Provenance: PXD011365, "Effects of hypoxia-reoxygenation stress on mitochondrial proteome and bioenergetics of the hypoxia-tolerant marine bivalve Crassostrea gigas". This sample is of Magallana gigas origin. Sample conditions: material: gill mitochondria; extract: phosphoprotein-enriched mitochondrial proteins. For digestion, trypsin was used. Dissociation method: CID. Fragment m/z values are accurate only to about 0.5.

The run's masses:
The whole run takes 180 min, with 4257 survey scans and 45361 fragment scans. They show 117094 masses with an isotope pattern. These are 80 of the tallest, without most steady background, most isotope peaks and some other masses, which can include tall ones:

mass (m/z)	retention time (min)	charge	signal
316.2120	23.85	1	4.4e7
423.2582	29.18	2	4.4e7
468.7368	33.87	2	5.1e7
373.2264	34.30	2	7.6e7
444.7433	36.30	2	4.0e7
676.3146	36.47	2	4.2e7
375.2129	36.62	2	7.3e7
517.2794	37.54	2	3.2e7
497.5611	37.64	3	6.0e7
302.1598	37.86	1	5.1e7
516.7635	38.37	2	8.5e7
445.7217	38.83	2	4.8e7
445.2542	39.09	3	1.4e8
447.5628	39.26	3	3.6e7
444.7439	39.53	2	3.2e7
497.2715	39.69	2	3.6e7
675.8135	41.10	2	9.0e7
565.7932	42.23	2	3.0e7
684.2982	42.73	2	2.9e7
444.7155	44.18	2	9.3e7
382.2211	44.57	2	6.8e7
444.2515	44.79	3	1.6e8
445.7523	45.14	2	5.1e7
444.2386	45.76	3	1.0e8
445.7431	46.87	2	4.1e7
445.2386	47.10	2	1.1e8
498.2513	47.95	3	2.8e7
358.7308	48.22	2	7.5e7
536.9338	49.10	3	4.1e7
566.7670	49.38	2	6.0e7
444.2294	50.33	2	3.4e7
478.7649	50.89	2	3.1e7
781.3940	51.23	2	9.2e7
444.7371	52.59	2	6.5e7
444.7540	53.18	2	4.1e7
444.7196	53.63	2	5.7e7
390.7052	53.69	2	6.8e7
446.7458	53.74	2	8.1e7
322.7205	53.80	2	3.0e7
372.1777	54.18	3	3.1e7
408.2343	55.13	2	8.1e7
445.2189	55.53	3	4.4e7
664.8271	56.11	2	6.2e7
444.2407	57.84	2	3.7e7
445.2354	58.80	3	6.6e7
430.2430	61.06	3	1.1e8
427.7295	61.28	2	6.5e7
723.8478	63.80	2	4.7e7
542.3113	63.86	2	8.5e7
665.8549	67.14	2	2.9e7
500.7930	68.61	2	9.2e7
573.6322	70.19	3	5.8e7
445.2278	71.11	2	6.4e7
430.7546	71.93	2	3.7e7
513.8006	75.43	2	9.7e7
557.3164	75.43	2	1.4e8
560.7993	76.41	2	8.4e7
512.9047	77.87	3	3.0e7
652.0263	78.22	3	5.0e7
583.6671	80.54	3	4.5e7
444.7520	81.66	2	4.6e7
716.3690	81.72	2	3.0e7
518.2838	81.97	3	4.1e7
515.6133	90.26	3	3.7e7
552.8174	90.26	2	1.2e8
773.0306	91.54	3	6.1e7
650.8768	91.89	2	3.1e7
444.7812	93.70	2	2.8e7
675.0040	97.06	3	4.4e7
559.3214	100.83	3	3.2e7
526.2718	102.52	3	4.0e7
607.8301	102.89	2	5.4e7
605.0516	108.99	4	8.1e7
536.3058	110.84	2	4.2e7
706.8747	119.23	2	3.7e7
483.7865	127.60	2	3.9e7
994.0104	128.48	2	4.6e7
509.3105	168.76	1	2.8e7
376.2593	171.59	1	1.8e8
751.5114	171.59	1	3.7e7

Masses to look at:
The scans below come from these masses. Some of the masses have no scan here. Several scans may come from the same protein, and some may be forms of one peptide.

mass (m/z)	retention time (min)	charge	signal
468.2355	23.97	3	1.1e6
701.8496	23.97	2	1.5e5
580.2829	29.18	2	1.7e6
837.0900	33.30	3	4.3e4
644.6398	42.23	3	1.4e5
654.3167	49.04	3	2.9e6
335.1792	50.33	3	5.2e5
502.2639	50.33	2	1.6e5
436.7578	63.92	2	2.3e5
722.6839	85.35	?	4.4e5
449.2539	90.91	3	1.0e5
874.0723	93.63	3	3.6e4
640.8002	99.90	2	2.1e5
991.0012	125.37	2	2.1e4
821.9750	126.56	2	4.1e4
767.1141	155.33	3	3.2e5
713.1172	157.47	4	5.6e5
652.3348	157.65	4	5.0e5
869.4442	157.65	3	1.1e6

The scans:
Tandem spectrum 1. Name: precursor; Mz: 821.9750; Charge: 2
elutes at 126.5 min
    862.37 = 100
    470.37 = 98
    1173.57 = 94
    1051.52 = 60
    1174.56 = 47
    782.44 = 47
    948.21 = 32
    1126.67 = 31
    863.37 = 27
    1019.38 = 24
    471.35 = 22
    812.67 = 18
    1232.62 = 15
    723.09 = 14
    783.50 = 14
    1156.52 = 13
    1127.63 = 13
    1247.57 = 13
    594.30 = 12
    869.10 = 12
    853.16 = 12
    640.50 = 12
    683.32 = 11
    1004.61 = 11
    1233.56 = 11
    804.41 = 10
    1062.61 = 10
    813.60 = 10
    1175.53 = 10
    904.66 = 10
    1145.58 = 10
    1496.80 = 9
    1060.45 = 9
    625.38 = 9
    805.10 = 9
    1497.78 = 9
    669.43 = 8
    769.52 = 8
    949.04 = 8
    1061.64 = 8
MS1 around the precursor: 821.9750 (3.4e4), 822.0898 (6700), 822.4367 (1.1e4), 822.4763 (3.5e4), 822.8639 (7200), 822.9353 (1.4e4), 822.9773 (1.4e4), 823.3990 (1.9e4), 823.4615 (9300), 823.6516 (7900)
Fragment ions: 470.37 = y4; 1173.57 = b11; 1174.56 = b11 13C; 471.35 = y4 13C; 1232.62 = y11; 723.09 = y13^2; 1156.52 = b11-NH3; 640.50 = y6; 1233.56 = y11 13C; 1145.58 = y10; 1496.80 = b14; 1060.45 = b10; 1497.78 = b14 13C; 769.52 = y7
Matches:
1. VVVISDNFEGIPLIK	almost certain, 99%
Source protein: BolA-like protein 1 (A0A8W8JZ94, Magallana gigas)

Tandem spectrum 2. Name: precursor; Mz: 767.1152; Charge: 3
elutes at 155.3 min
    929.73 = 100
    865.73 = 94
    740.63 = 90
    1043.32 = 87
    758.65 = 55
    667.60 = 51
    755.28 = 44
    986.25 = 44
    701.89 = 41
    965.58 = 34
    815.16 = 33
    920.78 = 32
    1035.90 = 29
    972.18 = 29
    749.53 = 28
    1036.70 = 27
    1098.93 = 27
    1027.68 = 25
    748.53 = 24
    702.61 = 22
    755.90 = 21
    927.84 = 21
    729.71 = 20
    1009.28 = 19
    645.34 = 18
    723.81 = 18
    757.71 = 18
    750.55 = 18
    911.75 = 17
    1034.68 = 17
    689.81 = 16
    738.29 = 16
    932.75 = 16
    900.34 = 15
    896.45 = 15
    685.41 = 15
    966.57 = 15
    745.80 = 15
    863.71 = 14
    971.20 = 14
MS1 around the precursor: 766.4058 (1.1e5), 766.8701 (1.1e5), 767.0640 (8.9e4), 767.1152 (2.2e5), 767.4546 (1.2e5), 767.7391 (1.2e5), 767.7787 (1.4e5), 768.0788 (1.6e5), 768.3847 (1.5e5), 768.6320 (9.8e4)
Fragment ions: 929.73 = y16^2; 865.73 = y15^2; 1043.32 = y18^2; 758.65 = y13^2; 986.25 = y17^2; 701.89 = y12^2; 815.16 = y14^2; 729.71 = y19^3; 645.34 = y11^2
Matches:
1. LTNLQTLILNNNPLIHAQLR	highly likely, 90%
Source protein: Gelsolin-like domain-containing protein (A0A8W8LSP6, Magallana gigas)

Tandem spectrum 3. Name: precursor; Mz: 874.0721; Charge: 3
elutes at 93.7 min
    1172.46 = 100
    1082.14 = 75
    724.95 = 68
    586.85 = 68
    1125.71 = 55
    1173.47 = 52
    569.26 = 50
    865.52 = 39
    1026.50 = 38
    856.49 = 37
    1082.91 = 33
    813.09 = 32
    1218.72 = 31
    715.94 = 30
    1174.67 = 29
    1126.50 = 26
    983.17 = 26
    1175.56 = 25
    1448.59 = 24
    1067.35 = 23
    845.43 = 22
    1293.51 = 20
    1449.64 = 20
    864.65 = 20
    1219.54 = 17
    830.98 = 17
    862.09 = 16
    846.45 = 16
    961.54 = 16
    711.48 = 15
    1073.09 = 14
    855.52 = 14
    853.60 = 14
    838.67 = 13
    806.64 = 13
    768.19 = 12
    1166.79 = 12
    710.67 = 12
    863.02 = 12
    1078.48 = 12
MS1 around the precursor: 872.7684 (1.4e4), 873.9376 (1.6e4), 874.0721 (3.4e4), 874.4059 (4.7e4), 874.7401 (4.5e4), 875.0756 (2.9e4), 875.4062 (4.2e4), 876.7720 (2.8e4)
Fragment ions: 1172.46 = y10; 1082.14 = y19^2; 724.95 = b14^2; 1125.71 = y20^2; 1173.47 = y10 13C; 569.26 = y5; 1026.50 = b19^2; 813.09 = y22^3; 1218.72 = y22^2; 983.17 = y17^2; 1448.59 = b14; 845.43 = y7; 1449.64 = b14 13C; 830.98 = b16^2; 846.45 = y7 13C; 1073.09 = y19-H2O^2
Matches:
1. ALGESPTPHIGEC(+57.02)VPDDFEPAEPR	almost certain, 99%
Source protein: Gelsolin-like domain-containing protein (A0A8W8LSP6, Magallana gigas)

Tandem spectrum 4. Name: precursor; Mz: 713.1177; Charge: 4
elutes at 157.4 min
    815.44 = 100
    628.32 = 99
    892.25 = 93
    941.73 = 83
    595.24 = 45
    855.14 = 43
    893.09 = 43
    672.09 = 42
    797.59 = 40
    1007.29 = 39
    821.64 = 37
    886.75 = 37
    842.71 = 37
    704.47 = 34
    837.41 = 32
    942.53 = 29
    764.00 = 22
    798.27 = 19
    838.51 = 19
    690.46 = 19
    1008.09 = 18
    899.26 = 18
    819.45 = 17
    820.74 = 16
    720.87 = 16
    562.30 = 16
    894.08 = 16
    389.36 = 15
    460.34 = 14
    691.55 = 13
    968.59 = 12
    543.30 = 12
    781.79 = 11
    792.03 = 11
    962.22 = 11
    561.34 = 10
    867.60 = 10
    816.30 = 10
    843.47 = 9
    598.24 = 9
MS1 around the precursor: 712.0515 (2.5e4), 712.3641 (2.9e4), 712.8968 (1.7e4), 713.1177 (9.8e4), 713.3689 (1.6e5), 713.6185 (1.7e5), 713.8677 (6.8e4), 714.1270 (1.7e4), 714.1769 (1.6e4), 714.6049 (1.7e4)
Fragment ions: 628.32 = b18^3; 892.25 = b17^2; 941.73 = b18^2; 595.24 = b17^3; 855.14 = b24^3; 797.59 = y14^2; 1007.29 = b19^2; 842.71 = b16^2; 837.41 = y7; 764.00 = b21^3; 838.51 = y7 13C; 690.46 = y6; 819.45 = y7-H2O; 720.87 = b20^3; 562.30 = b16^3; 389.36 = y3; 460.34 = y4; 968.59 = y8; 543.30 = y5-H2O; 561.34 = y5
Matches:
1. SRVDANADDQIAKDLAVVMFETATLR	highly likely, 90%
Source protein: a variant or close relative of Histidine kinase/HSP90-like ATPase domain-containing protein (A0A8W8LXQ1, Magallana gigas)

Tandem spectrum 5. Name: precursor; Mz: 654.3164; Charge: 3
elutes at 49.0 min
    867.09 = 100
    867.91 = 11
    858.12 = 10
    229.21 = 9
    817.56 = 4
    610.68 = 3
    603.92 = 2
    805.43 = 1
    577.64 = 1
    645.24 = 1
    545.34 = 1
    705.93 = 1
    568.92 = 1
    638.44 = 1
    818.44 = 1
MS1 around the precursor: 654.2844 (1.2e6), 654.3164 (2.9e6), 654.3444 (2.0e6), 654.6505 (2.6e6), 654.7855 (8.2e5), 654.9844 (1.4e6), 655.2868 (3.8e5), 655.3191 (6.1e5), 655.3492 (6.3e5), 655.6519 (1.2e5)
Fragment ions: 867.09 = b16^2; 858.12 = b16-H2O^2; 229.21 = y2; 817.56 = b15^2; 610.68 = b17^3
Matches:
1. EGHQVPGGENQDEQKVPL	about even, 60%
Source protein: Uncharacterized protein (A0A8W8JNM4, Magallana gigas), if the peptide is right

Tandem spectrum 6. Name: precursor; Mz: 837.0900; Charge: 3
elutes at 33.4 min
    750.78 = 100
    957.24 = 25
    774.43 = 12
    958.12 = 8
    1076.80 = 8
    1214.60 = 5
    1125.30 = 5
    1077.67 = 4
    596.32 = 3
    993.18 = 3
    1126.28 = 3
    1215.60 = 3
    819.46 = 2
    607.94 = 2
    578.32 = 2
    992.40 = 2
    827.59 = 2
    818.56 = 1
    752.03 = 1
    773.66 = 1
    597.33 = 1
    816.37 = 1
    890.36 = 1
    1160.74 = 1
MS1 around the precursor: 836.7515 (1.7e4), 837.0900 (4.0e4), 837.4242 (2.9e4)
Fragment ions: 1076.80 = y20^2; 1214.60 = b11-NH3; 596.32 = y11^2; 1215.60 = b11-NH3 13C; 819.46 = y15^2
Matches:
1. SIRVAVFVC(+57.02)AKSSGSTEC(+57.02)PGIQR	more likely than not, 70%
Source protein: VWFA and cache domain-containing protein 1 (CGI_10003956, K1PRF9, Magallana gigas), if the peptide is right

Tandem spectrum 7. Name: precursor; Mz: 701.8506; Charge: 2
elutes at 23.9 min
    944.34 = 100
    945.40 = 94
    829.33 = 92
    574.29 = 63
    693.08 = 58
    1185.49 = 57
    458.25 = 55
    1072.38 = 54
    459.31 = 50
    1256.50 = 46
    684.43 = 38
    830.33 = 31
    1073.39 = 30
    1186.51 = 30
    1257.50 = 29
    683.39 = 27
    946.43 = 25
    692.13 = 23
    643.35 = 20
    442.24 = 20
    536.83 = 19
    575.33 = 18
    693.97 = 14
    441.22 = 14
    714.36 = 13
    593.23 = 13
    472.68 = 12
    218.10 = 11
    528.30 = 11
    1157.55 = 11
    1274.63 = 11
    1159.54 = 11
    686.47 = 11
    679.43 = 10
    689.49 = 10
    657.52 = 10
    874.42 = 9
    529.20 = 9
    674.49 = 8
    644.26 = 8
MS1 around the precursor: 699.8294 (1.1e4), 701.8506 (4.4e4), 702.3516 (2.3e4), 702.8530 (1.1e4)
Fragment ions: 944.34 = b9; 945.40 = y9; 829.33 = b8; 574.29 = y5; 693.08 = precursor-H2O^2; 1185.49 = b11; 458.25 = b4; 1072.38 = b10; 1256.50 = b12; 830.33 = b8 13C; 1073.39 = b10 13C; 1186.51 = b11 13C; 1257.50 = b12 13C; 946.43 = y9 13C; 643.35 = b6; 442.24 = y4-NH3; 536.83 = b10^2; 575.33 = y5 13C; 441.22 = y4-H2O or b4-NH3; 714.36 = b7; 593.23 = b11^2; 472.68 = b9^2; 218.10 = y2; 1157.55 = a11; 1159.54 = y11; 689.49 = y6; 874.42 = y8; 529.20 = b5; 644.26 = b6 13C
Matches:
1. SRVDANADDQIAK	almost certain, 99%
Source protein: a variant or close relative of Histidine kinase/HSP90-like ATPase domain-containing protein (A0A8W8LXQ1, Magallana gigas)

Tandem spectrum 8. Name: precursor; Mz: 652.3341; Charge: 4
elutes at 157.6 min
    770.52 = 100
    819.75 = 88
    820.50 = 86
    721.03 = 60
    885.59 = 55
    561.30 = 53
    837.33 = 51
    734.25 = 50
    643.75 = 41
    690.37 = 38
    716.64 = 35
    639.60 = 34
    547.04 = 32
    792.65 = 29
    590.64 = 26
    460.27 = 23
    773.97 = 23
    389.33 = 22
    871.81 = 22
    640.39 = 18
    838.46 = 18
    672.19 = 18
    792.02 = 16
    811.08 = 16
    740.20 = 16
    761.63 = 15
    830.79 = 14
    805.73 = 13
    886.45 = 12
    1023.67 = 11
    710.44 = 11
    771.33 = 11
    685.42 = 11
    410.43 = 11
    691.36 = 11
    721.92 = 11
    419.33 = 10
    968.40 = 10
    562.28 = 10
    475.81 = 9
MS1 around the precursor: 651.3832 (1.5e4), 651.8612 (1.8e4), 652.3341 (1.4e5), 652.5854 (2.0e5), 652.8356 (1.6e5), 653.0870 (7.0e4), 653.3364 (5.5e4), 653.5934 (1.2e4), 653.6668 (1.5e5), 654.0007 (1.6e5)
Against scan 4, this peptide measures about 243.13 Da lighter. Recurring here: scan 4's y3, y4, y5, y6, y7 and y8. Moved by the same mass, divided by the ion's charge: scan 4's b16^2 to 721.03 (b14^2 here), b17^2 to 770.52 (b15^2 here), b18^2 to 819.75 (b16^2 here), b19^2 to 885.59 (b17^2 here).
Fragment ions: 770.52 = b15^2; 819.75 = b16^2; 721.03 = b14^2; 885.59 = b17^2; 561.30 = y5; 837.33 = y7; 690.37 = y6; 460.27 = y4; 389.33 = y3; 838.46 = y7 13C; 811.08 = b16-H2O^2; 1023.67 = b19^2; 685.42 = b13^2; 691.36 = y6 13C; 419.33 = y7^2; 968.40 = y8; 562.28 = y5 13C
Matches:
1. VDANADDQIAKDLAVVMFETATLR	highly likely, 90%
Source protein: a variant or close relative of Histidine kinase/HSP90-like ATPase domain-containing protein (A0A8W8LXQ1, Magallana gigas)

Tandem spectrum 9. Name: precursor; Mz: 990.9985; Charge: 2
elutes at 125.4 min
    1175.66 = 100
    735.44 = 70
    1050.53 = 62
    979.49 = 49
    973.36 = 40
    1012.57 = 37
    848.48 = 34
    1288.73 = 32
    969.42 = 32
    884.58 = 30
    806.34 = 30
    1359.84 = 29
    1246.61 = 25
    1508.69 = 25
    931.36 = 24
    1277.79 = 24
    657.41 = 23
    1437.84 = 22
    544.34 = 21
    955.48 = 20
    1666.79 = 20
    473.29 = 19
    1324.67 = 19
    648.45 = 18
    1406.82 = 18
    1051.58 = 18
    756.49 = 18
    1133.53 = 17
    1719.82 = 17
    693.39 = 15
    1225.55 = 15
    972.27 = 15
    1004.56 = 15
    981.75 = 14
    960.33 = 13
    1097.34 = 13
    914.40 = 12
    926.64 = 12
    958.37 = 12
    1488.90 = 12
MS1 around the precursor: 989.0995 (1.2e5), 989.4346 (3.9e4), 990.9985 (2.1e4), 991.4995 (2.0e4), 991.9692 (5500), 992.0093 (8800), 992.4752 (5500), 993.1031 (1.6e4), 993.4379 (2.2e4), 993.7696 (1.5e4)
Fragment ions: 1175.66 = y11; 1012.57 = y10; 1288.73 = y12; 969.42 = b8; 884.58 = y9; 806.34 = b7; 1359.84 = y13; 1508.69 = b13; 657.41 = y7; 1437.84 = b12; 544.34 = y6; 1666.79 = b15; 473.29 = y5; 1324.67 = b11; 756.49 = y8; 1719.82 = b16-H2O; 693.39 = b6; 1225.55 = b10; 1488.90 = y14
Matches:
1. YEEAEALYQQVLAGTAPK	almost certain, 99%
Source protein: Elongation factor 1-beta (CGI_10001659, K1Q1K8, Magallana gigas)

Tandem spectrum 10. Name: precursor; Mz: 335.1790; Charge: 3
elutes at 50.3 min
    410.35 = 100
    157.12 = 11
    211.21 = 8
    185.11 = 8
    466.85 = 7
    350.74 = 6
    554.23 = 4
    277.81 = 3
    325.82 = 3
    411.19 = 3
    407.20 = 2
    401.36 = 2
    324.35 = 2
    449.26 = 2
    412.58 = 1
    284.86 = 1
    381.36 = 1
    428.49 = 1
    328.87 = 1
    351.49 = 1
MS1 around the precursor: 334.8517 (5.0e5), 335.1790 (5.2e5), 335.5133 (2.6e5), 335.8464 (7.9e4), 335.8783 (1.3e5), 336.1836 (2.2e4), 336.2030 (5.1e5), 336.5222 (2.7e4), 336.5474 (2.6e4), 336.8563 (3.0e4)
Fragment ions: 410.35 = y7^2; 157.12 = a2; 185.11 = b2; 466.85 = y8^2
Matches:
1. ALGDYIHSK	almost certain, 99%
Source protein: Alpha-galactosidase (CGI_10019827, K1QE94, Magallana gigas)

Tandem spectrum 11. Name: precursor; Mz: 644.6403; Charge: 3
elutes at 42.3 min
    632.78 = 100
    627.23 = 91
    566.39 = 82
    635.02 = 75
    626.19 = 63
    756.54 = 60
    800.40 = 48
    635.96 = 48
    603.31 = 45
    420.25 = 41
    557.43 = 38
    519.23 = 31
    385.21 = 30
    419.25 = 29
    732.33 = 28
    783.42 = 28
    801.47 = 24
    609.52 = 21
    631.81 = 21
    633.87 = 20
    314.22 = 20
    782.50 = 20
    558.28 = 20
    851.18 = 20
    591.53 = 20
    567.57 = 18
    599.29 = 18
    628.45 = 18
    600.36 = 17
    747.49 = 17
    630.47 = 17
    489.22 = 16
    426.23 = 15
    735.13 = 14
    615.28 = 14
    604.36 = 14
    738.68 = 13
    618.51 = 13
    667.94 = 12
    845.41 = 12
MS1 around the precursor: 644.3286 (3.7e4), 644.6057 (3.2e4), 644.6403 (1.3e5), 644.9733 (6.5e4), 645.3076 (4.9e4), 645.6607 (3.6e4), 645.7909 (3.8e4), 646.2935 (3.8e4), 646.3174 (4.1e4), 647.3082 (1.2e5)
Fragment ions: 566.39 = y10^2; 756.54 = b17^2; 800.40 = b10; 420.25 = y3; 519.23 = y4; 801.47 = b10 13C; 599.29 = b14^2; 747.49 = b17-H2O^2; 630.47 = y12^2; 615.28 = b7
Matches:
1. VLNSGGSGGAPADNSQVMNR via the M+1 peak	highly likely, 90%
Source protein: Elongation factor 1-beta (CGI_10001659, K1Q1K8, Magallana gigas)

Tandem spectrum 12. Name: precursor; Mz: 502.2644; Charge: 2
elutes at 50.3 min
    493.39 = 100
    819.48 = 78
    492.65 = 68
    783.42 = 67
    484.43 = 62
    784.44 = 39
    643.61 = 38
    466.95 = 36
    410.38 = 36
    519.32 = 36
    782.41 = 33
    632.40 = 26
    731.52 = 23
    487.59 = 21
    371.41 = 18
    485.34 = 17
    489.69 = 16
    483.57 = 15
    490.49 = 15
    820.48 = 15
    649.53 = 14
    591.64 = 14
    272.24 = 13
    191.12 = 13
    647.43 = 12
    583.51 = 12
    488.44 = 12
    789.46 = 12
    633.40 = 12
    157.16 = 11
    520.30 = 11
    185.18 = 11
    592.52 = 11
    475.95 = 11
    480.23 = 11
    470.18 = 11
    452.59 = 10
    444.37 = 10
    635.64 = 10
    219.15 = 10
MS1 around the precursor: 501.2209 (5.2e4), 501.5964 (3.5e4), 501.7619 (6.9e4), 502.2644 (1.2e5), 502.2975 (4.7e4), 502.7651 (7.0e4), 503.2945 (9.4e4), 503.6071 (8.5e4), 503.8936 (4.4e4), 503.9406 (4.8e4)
Same neutral mass as scan 10, at another charge and at about the same time. Recurring here: scan 10's b2, y7^2 and y8^2.
Fragment ions: 493.39 = precursor-H2O^2; 819.48 = y7; 484.43 = y4; 466.95 = y8^2; 410.38 = y7^2; 371.41 = y3; 485.34 = y4 13C; 820.48 = y7 13C; 647.43 = y5; 157.16 = a2; 185.18 = b2
Matches:
1. ALGDYIHSK	almost certain, 99%
Source protein: Alpha-galactosidase (CGI_10019827, K1QE94, Magallana gigas)

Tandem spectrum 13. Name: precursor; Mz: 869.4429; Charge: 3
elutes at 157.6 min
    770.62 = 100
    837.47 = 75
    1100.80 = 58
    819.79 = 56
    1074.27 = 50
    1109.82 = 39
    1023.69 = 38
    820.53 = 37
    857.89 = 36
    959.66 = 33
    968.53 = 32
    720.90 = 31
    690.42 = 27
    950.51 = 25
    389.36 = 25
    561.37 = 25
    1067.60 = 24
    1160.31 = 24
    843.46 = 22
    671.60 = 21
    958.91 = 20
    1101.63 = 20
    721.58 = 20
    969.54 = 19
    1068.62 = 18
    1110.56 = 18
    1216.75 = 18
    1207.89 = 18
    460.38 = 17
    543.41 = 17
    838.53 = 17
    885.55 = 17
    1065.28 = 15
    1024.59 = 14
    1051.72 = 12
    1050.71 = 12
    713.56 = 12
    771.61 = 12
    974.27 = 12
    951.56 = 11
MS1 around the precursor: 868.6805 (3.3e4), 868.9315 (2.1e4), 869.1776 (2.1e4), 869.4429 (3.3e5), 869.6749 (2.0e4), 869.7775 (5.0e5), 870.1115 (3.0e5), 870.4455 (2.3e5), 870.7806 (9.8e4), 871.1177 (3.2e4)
The same neutral mass as scan 8, at another charge and at about the same time. Recurring here: scan 8's b17^2, b19^2, y3, y4, y5, y6, y7 and y8.
Fragment ions: 770.62 = b15^2; 837.47 = y7; 1100.80 = b21-H2O^2; 819.79 = b16^2; 1074.27 = b20^2; 1109.82 = b21^2; 1023.69 = b19^2; 968.53 = y8; 720.90 = b14^2; 690.42 = y6; 389.36 = y3; 561.37 = y5; 1067.60 = y9; 1160.31 = b22^2; 958.91 = b18^2; 969.54 = y8 13C; 1216.75 = b23^2; 460.38 = y4; 543.41 = y5-H2O; 838.53 = y7 13C; 885.55 = b17^2; 1065.28 = b20-H2O^2
Matches:
1. VDANADDQIAKDLAVVMFETATLR	highly likely, 90%
Source protein: a variant or close relative of Histidine kinase/HSP90-like ATPase domain-containing protein (A0A8W8LXQ1, Magallana gigas)

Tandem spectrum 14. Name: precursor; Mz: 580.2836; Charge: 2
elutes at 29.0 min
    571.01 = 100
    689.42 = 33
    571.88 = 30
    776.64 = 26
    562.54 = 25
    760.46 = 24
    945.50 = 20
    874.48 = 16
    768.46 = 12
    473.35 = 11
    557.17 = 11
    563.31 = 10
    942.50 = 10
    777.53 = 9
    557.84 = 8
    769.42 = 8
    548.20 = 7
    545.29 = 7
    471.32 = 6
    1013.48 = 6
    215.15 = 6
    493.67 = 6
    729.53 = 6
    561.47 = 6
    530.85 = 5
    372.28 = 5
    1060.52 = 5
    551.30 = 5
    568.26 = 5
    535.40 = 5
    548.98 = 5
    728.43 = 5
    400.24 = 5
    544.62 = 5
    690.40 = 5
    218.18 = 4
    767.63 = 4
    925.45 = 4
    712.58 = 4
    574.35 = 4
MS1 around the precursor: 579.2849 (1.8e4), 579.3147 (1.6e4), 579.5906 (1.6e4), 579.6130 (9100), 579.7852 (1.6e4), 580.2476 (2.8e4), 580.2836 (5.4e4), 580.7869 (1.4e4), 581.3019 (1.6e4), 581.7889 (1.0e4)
Compared with scan 7, this peptide measures about 243.13 Da lighter. The peaks in common include scan 7's y2, y5, y6, y8 and y9. Moved by the same mass: that scan's b4 to 215.15 (b2 here), b6 to 400.24 (b4 here), b7 to 471.32 (b5 here), b11 to 942.50 (b9 here), b12 to 1013.48 (b10 here).
Fragment ions: 571.01 = precursor-H2O^2; 689.42 = y6; 760.46 = y7; 945.50 = y9; 874.48 = y8; 473.35 = y9^2; 942.50 = b9; 471.32 = b5; 1013.48 = b10; 215.15 = b2; 530.85 = y10^2; 372.28 = a4; 1060.52 = y10; 568.26 = b6-H2O; 400.24 = b4; 690.40 = y6 13C; 218.18 = y2; 925.45 = b9-NH3; 574.35 = y5
Matches:
1. VDANADDQIAK	almost certain, 99%
Source protein: a variant or close relative of Histidine kinase/HSP90-like ATPase domain-containing protein (A0A8W8LXQ1, Magallana gigas)

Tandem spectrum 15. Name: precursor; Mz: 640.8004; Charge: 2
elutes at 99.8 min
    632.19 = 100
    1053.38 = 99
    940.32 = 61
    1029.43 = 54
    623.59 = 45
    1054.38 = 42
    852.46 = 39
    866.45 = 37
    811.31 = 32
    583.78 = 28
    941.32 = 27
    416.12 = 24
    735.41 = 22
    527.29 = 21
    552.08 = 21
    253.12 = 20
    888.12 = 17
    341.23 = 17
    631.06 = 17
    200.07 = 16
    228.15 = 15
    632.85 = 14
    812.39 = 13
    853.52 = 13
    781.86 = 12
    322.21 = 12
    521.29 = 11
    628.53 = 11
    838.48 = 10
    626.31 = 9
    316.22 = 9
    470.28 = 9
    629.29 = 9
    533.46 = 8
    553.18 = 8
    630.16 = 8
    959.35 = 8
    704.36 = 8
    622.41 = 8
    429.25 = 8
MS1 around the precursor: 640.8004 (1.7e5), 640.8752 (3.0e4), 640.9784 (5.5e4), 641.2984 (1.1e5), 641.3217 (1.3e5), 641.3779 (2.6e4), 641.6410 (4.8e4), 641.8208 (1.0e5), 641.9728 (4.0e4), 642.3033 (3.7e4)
Fragment ions: 632.19 = precursor-H2O^2; 1053.38 = y8; 940.32 = y7; 1054.38 = y8 13C; 811.31 = y6; 583.78 = y9^2; 527.29 = y8^2; 552.08 = y4; 341.23 = b3; 200.07 = a2; 228.15 = b2; 812.39 = y6 13C; 322.21 = y2; 470.28 = b4; 553.18 = y4 13C; 959.35 = b8
Matches:
1. NIIEC(+57.02)VDDFR	almost certain, 99%
Source protein: DDHD domain-containing protein (A0A8W8ISE2, Magallana gigas)

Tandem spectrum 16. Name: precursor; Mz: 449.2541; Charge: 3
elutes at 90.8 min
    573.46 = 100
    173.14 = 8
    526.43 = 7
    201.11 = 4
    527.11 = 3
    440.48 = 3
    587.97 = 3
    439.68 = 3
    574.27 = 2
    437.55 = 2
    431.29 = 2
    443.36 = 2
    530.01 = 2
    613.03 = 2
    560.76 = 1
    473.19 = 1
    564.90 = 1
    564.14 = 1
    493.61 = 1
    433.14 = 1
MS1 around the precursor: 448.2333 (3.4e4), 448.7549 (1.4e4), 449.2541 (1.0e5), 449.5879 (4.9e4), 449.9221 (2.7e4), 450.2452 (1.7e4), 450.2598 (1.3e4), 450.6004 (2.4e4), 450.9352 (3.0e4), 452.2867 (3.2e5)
Fragment ions: 573.46 = y10^2; 173.14 = a2; 201.11 = b2; 527.11 = b10^2
Matches:
1. SISLSLLNSHFK	highly likely, 90%
Source protein: DDHD domain-containing protein (A0A8W8ISE2, Magallana gigas)

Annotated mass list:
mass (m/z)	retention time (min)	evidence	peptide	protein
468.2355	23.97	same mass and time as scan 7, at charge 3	SRVDANADDQIAK	a variant or close relative of Histidine kinase/HSP90-like ATPase domain-containing protein (A0A8W8LXQ1)
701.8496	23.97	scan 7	SRVDANADDQIAK	a variant or close relative of Histidine kinase/HSP90-like ATPase domain-containing protein (A0A8W8LXQ1)
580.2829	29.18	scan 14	VDANADDQIAK	a variant or close relative of Histidine kinase/HSP90-like ATPase domain-containing protein (A0A8W8LXQ1)
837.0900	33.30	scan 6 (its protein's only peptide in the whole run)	SIRVAVFVC(+57.02)AKSSGSTEC(+57.02)PGIQR (uncertain)	VWFA and cache domain-containing protein 1 (K1PRF9), if the peptide is right (rests on one peptide)
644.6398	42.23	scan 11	VLNSGGSGGAPADNSQVMNR via the M+1 peak	Elongation factor 1-beta (K1Q1K8)
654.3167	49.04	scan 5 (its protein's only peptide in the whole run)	EGHQVPGGENQDEQKVPL (uncertain)	Uncharacterized protein (A0A8W8JNM4), if the peptide is right (rests on one peptide)
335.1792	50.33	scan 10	ALGDYIHSK	Alpha-galactosidase (K1QE94)
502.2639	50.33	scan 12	ALGDYIHSK	Alpha-galactosidase (K1QE94)
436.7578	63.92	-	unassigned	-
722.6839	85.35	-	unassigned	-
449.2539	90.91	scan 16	SISLSLLNSHFK	DDHD domain-containing protein (A0A8W8ISE2)
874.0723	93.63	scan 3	ALGESPTPHIGEC(+57.02)VPDDFEPAEPR	Gelsolin-like domain-containing protein (A0A8W8LSP6)
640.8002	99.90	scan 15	NIIEC(+57.02)VDDFR	DDHD domain-containing protein (A0A8W8ISE2)
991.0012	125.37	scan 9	YEEAEALYQQVLAGTAPK	Elongation factor 1-beta (K1Q1K8)
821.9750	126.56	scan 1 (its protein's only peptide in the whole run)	VVVISDNFEGIPLIK	BolA-like protein 1 (A0A8W8JZ94) (rests on one peptide)
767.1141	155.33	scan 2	LTNLQTLILNNNPLIHAQLR	Gelsolin-like domain-containing protein (A0A8W8LSP6)
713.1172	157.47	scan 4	SRVDANADDQIAKDLAVVMFETATLR	a variant or close relative of Histidine kinase/HSP90-like ATPase domain-containing protein (A0A8W8LXQ1)
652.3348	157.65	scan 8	VDANADDQIAKDLAVVMFETATLR	a variant or close relative of Histidine kinase/HSP90-like ATPase domain-containing protein (A0A8W8LXQ1)
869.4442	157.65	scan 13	VDANADDQIAKDLAVVMFETATLR	a variant or close relative of Histidine kinase/HSP90-like ATPase domain-containing protein (A0A8W8LXQ1)

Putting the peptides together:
- Scans 2 and 3: 2 peptides of Gelsolin-like domain-containing protein (A0A8W8LSP6, Magallana gigas). These scans cover residues 173-192 and 702-725 of its 1235 residues.
- Scans 4, 7, 8, 13 and 14: 4 peptides of Histidine kinase/HSP90-like ATPase domain-containing protein (A0A8W8LXQ1, Magallana gigas) or of its close relatives.
- Scans 9 and 11: 2 peptides of Elongation factor 1-beta (CGI_10001659, K1Q1K8, Magallana gigas). These scans cover residues 17-34 and 73-92 of its 606 residues.
- Scans 15 and 16: 2 peptides of DDHD domain-containing protein (A0A8W8ISE2, Magallana gigas). These scans cover residues 428-449 of its 1039 residues.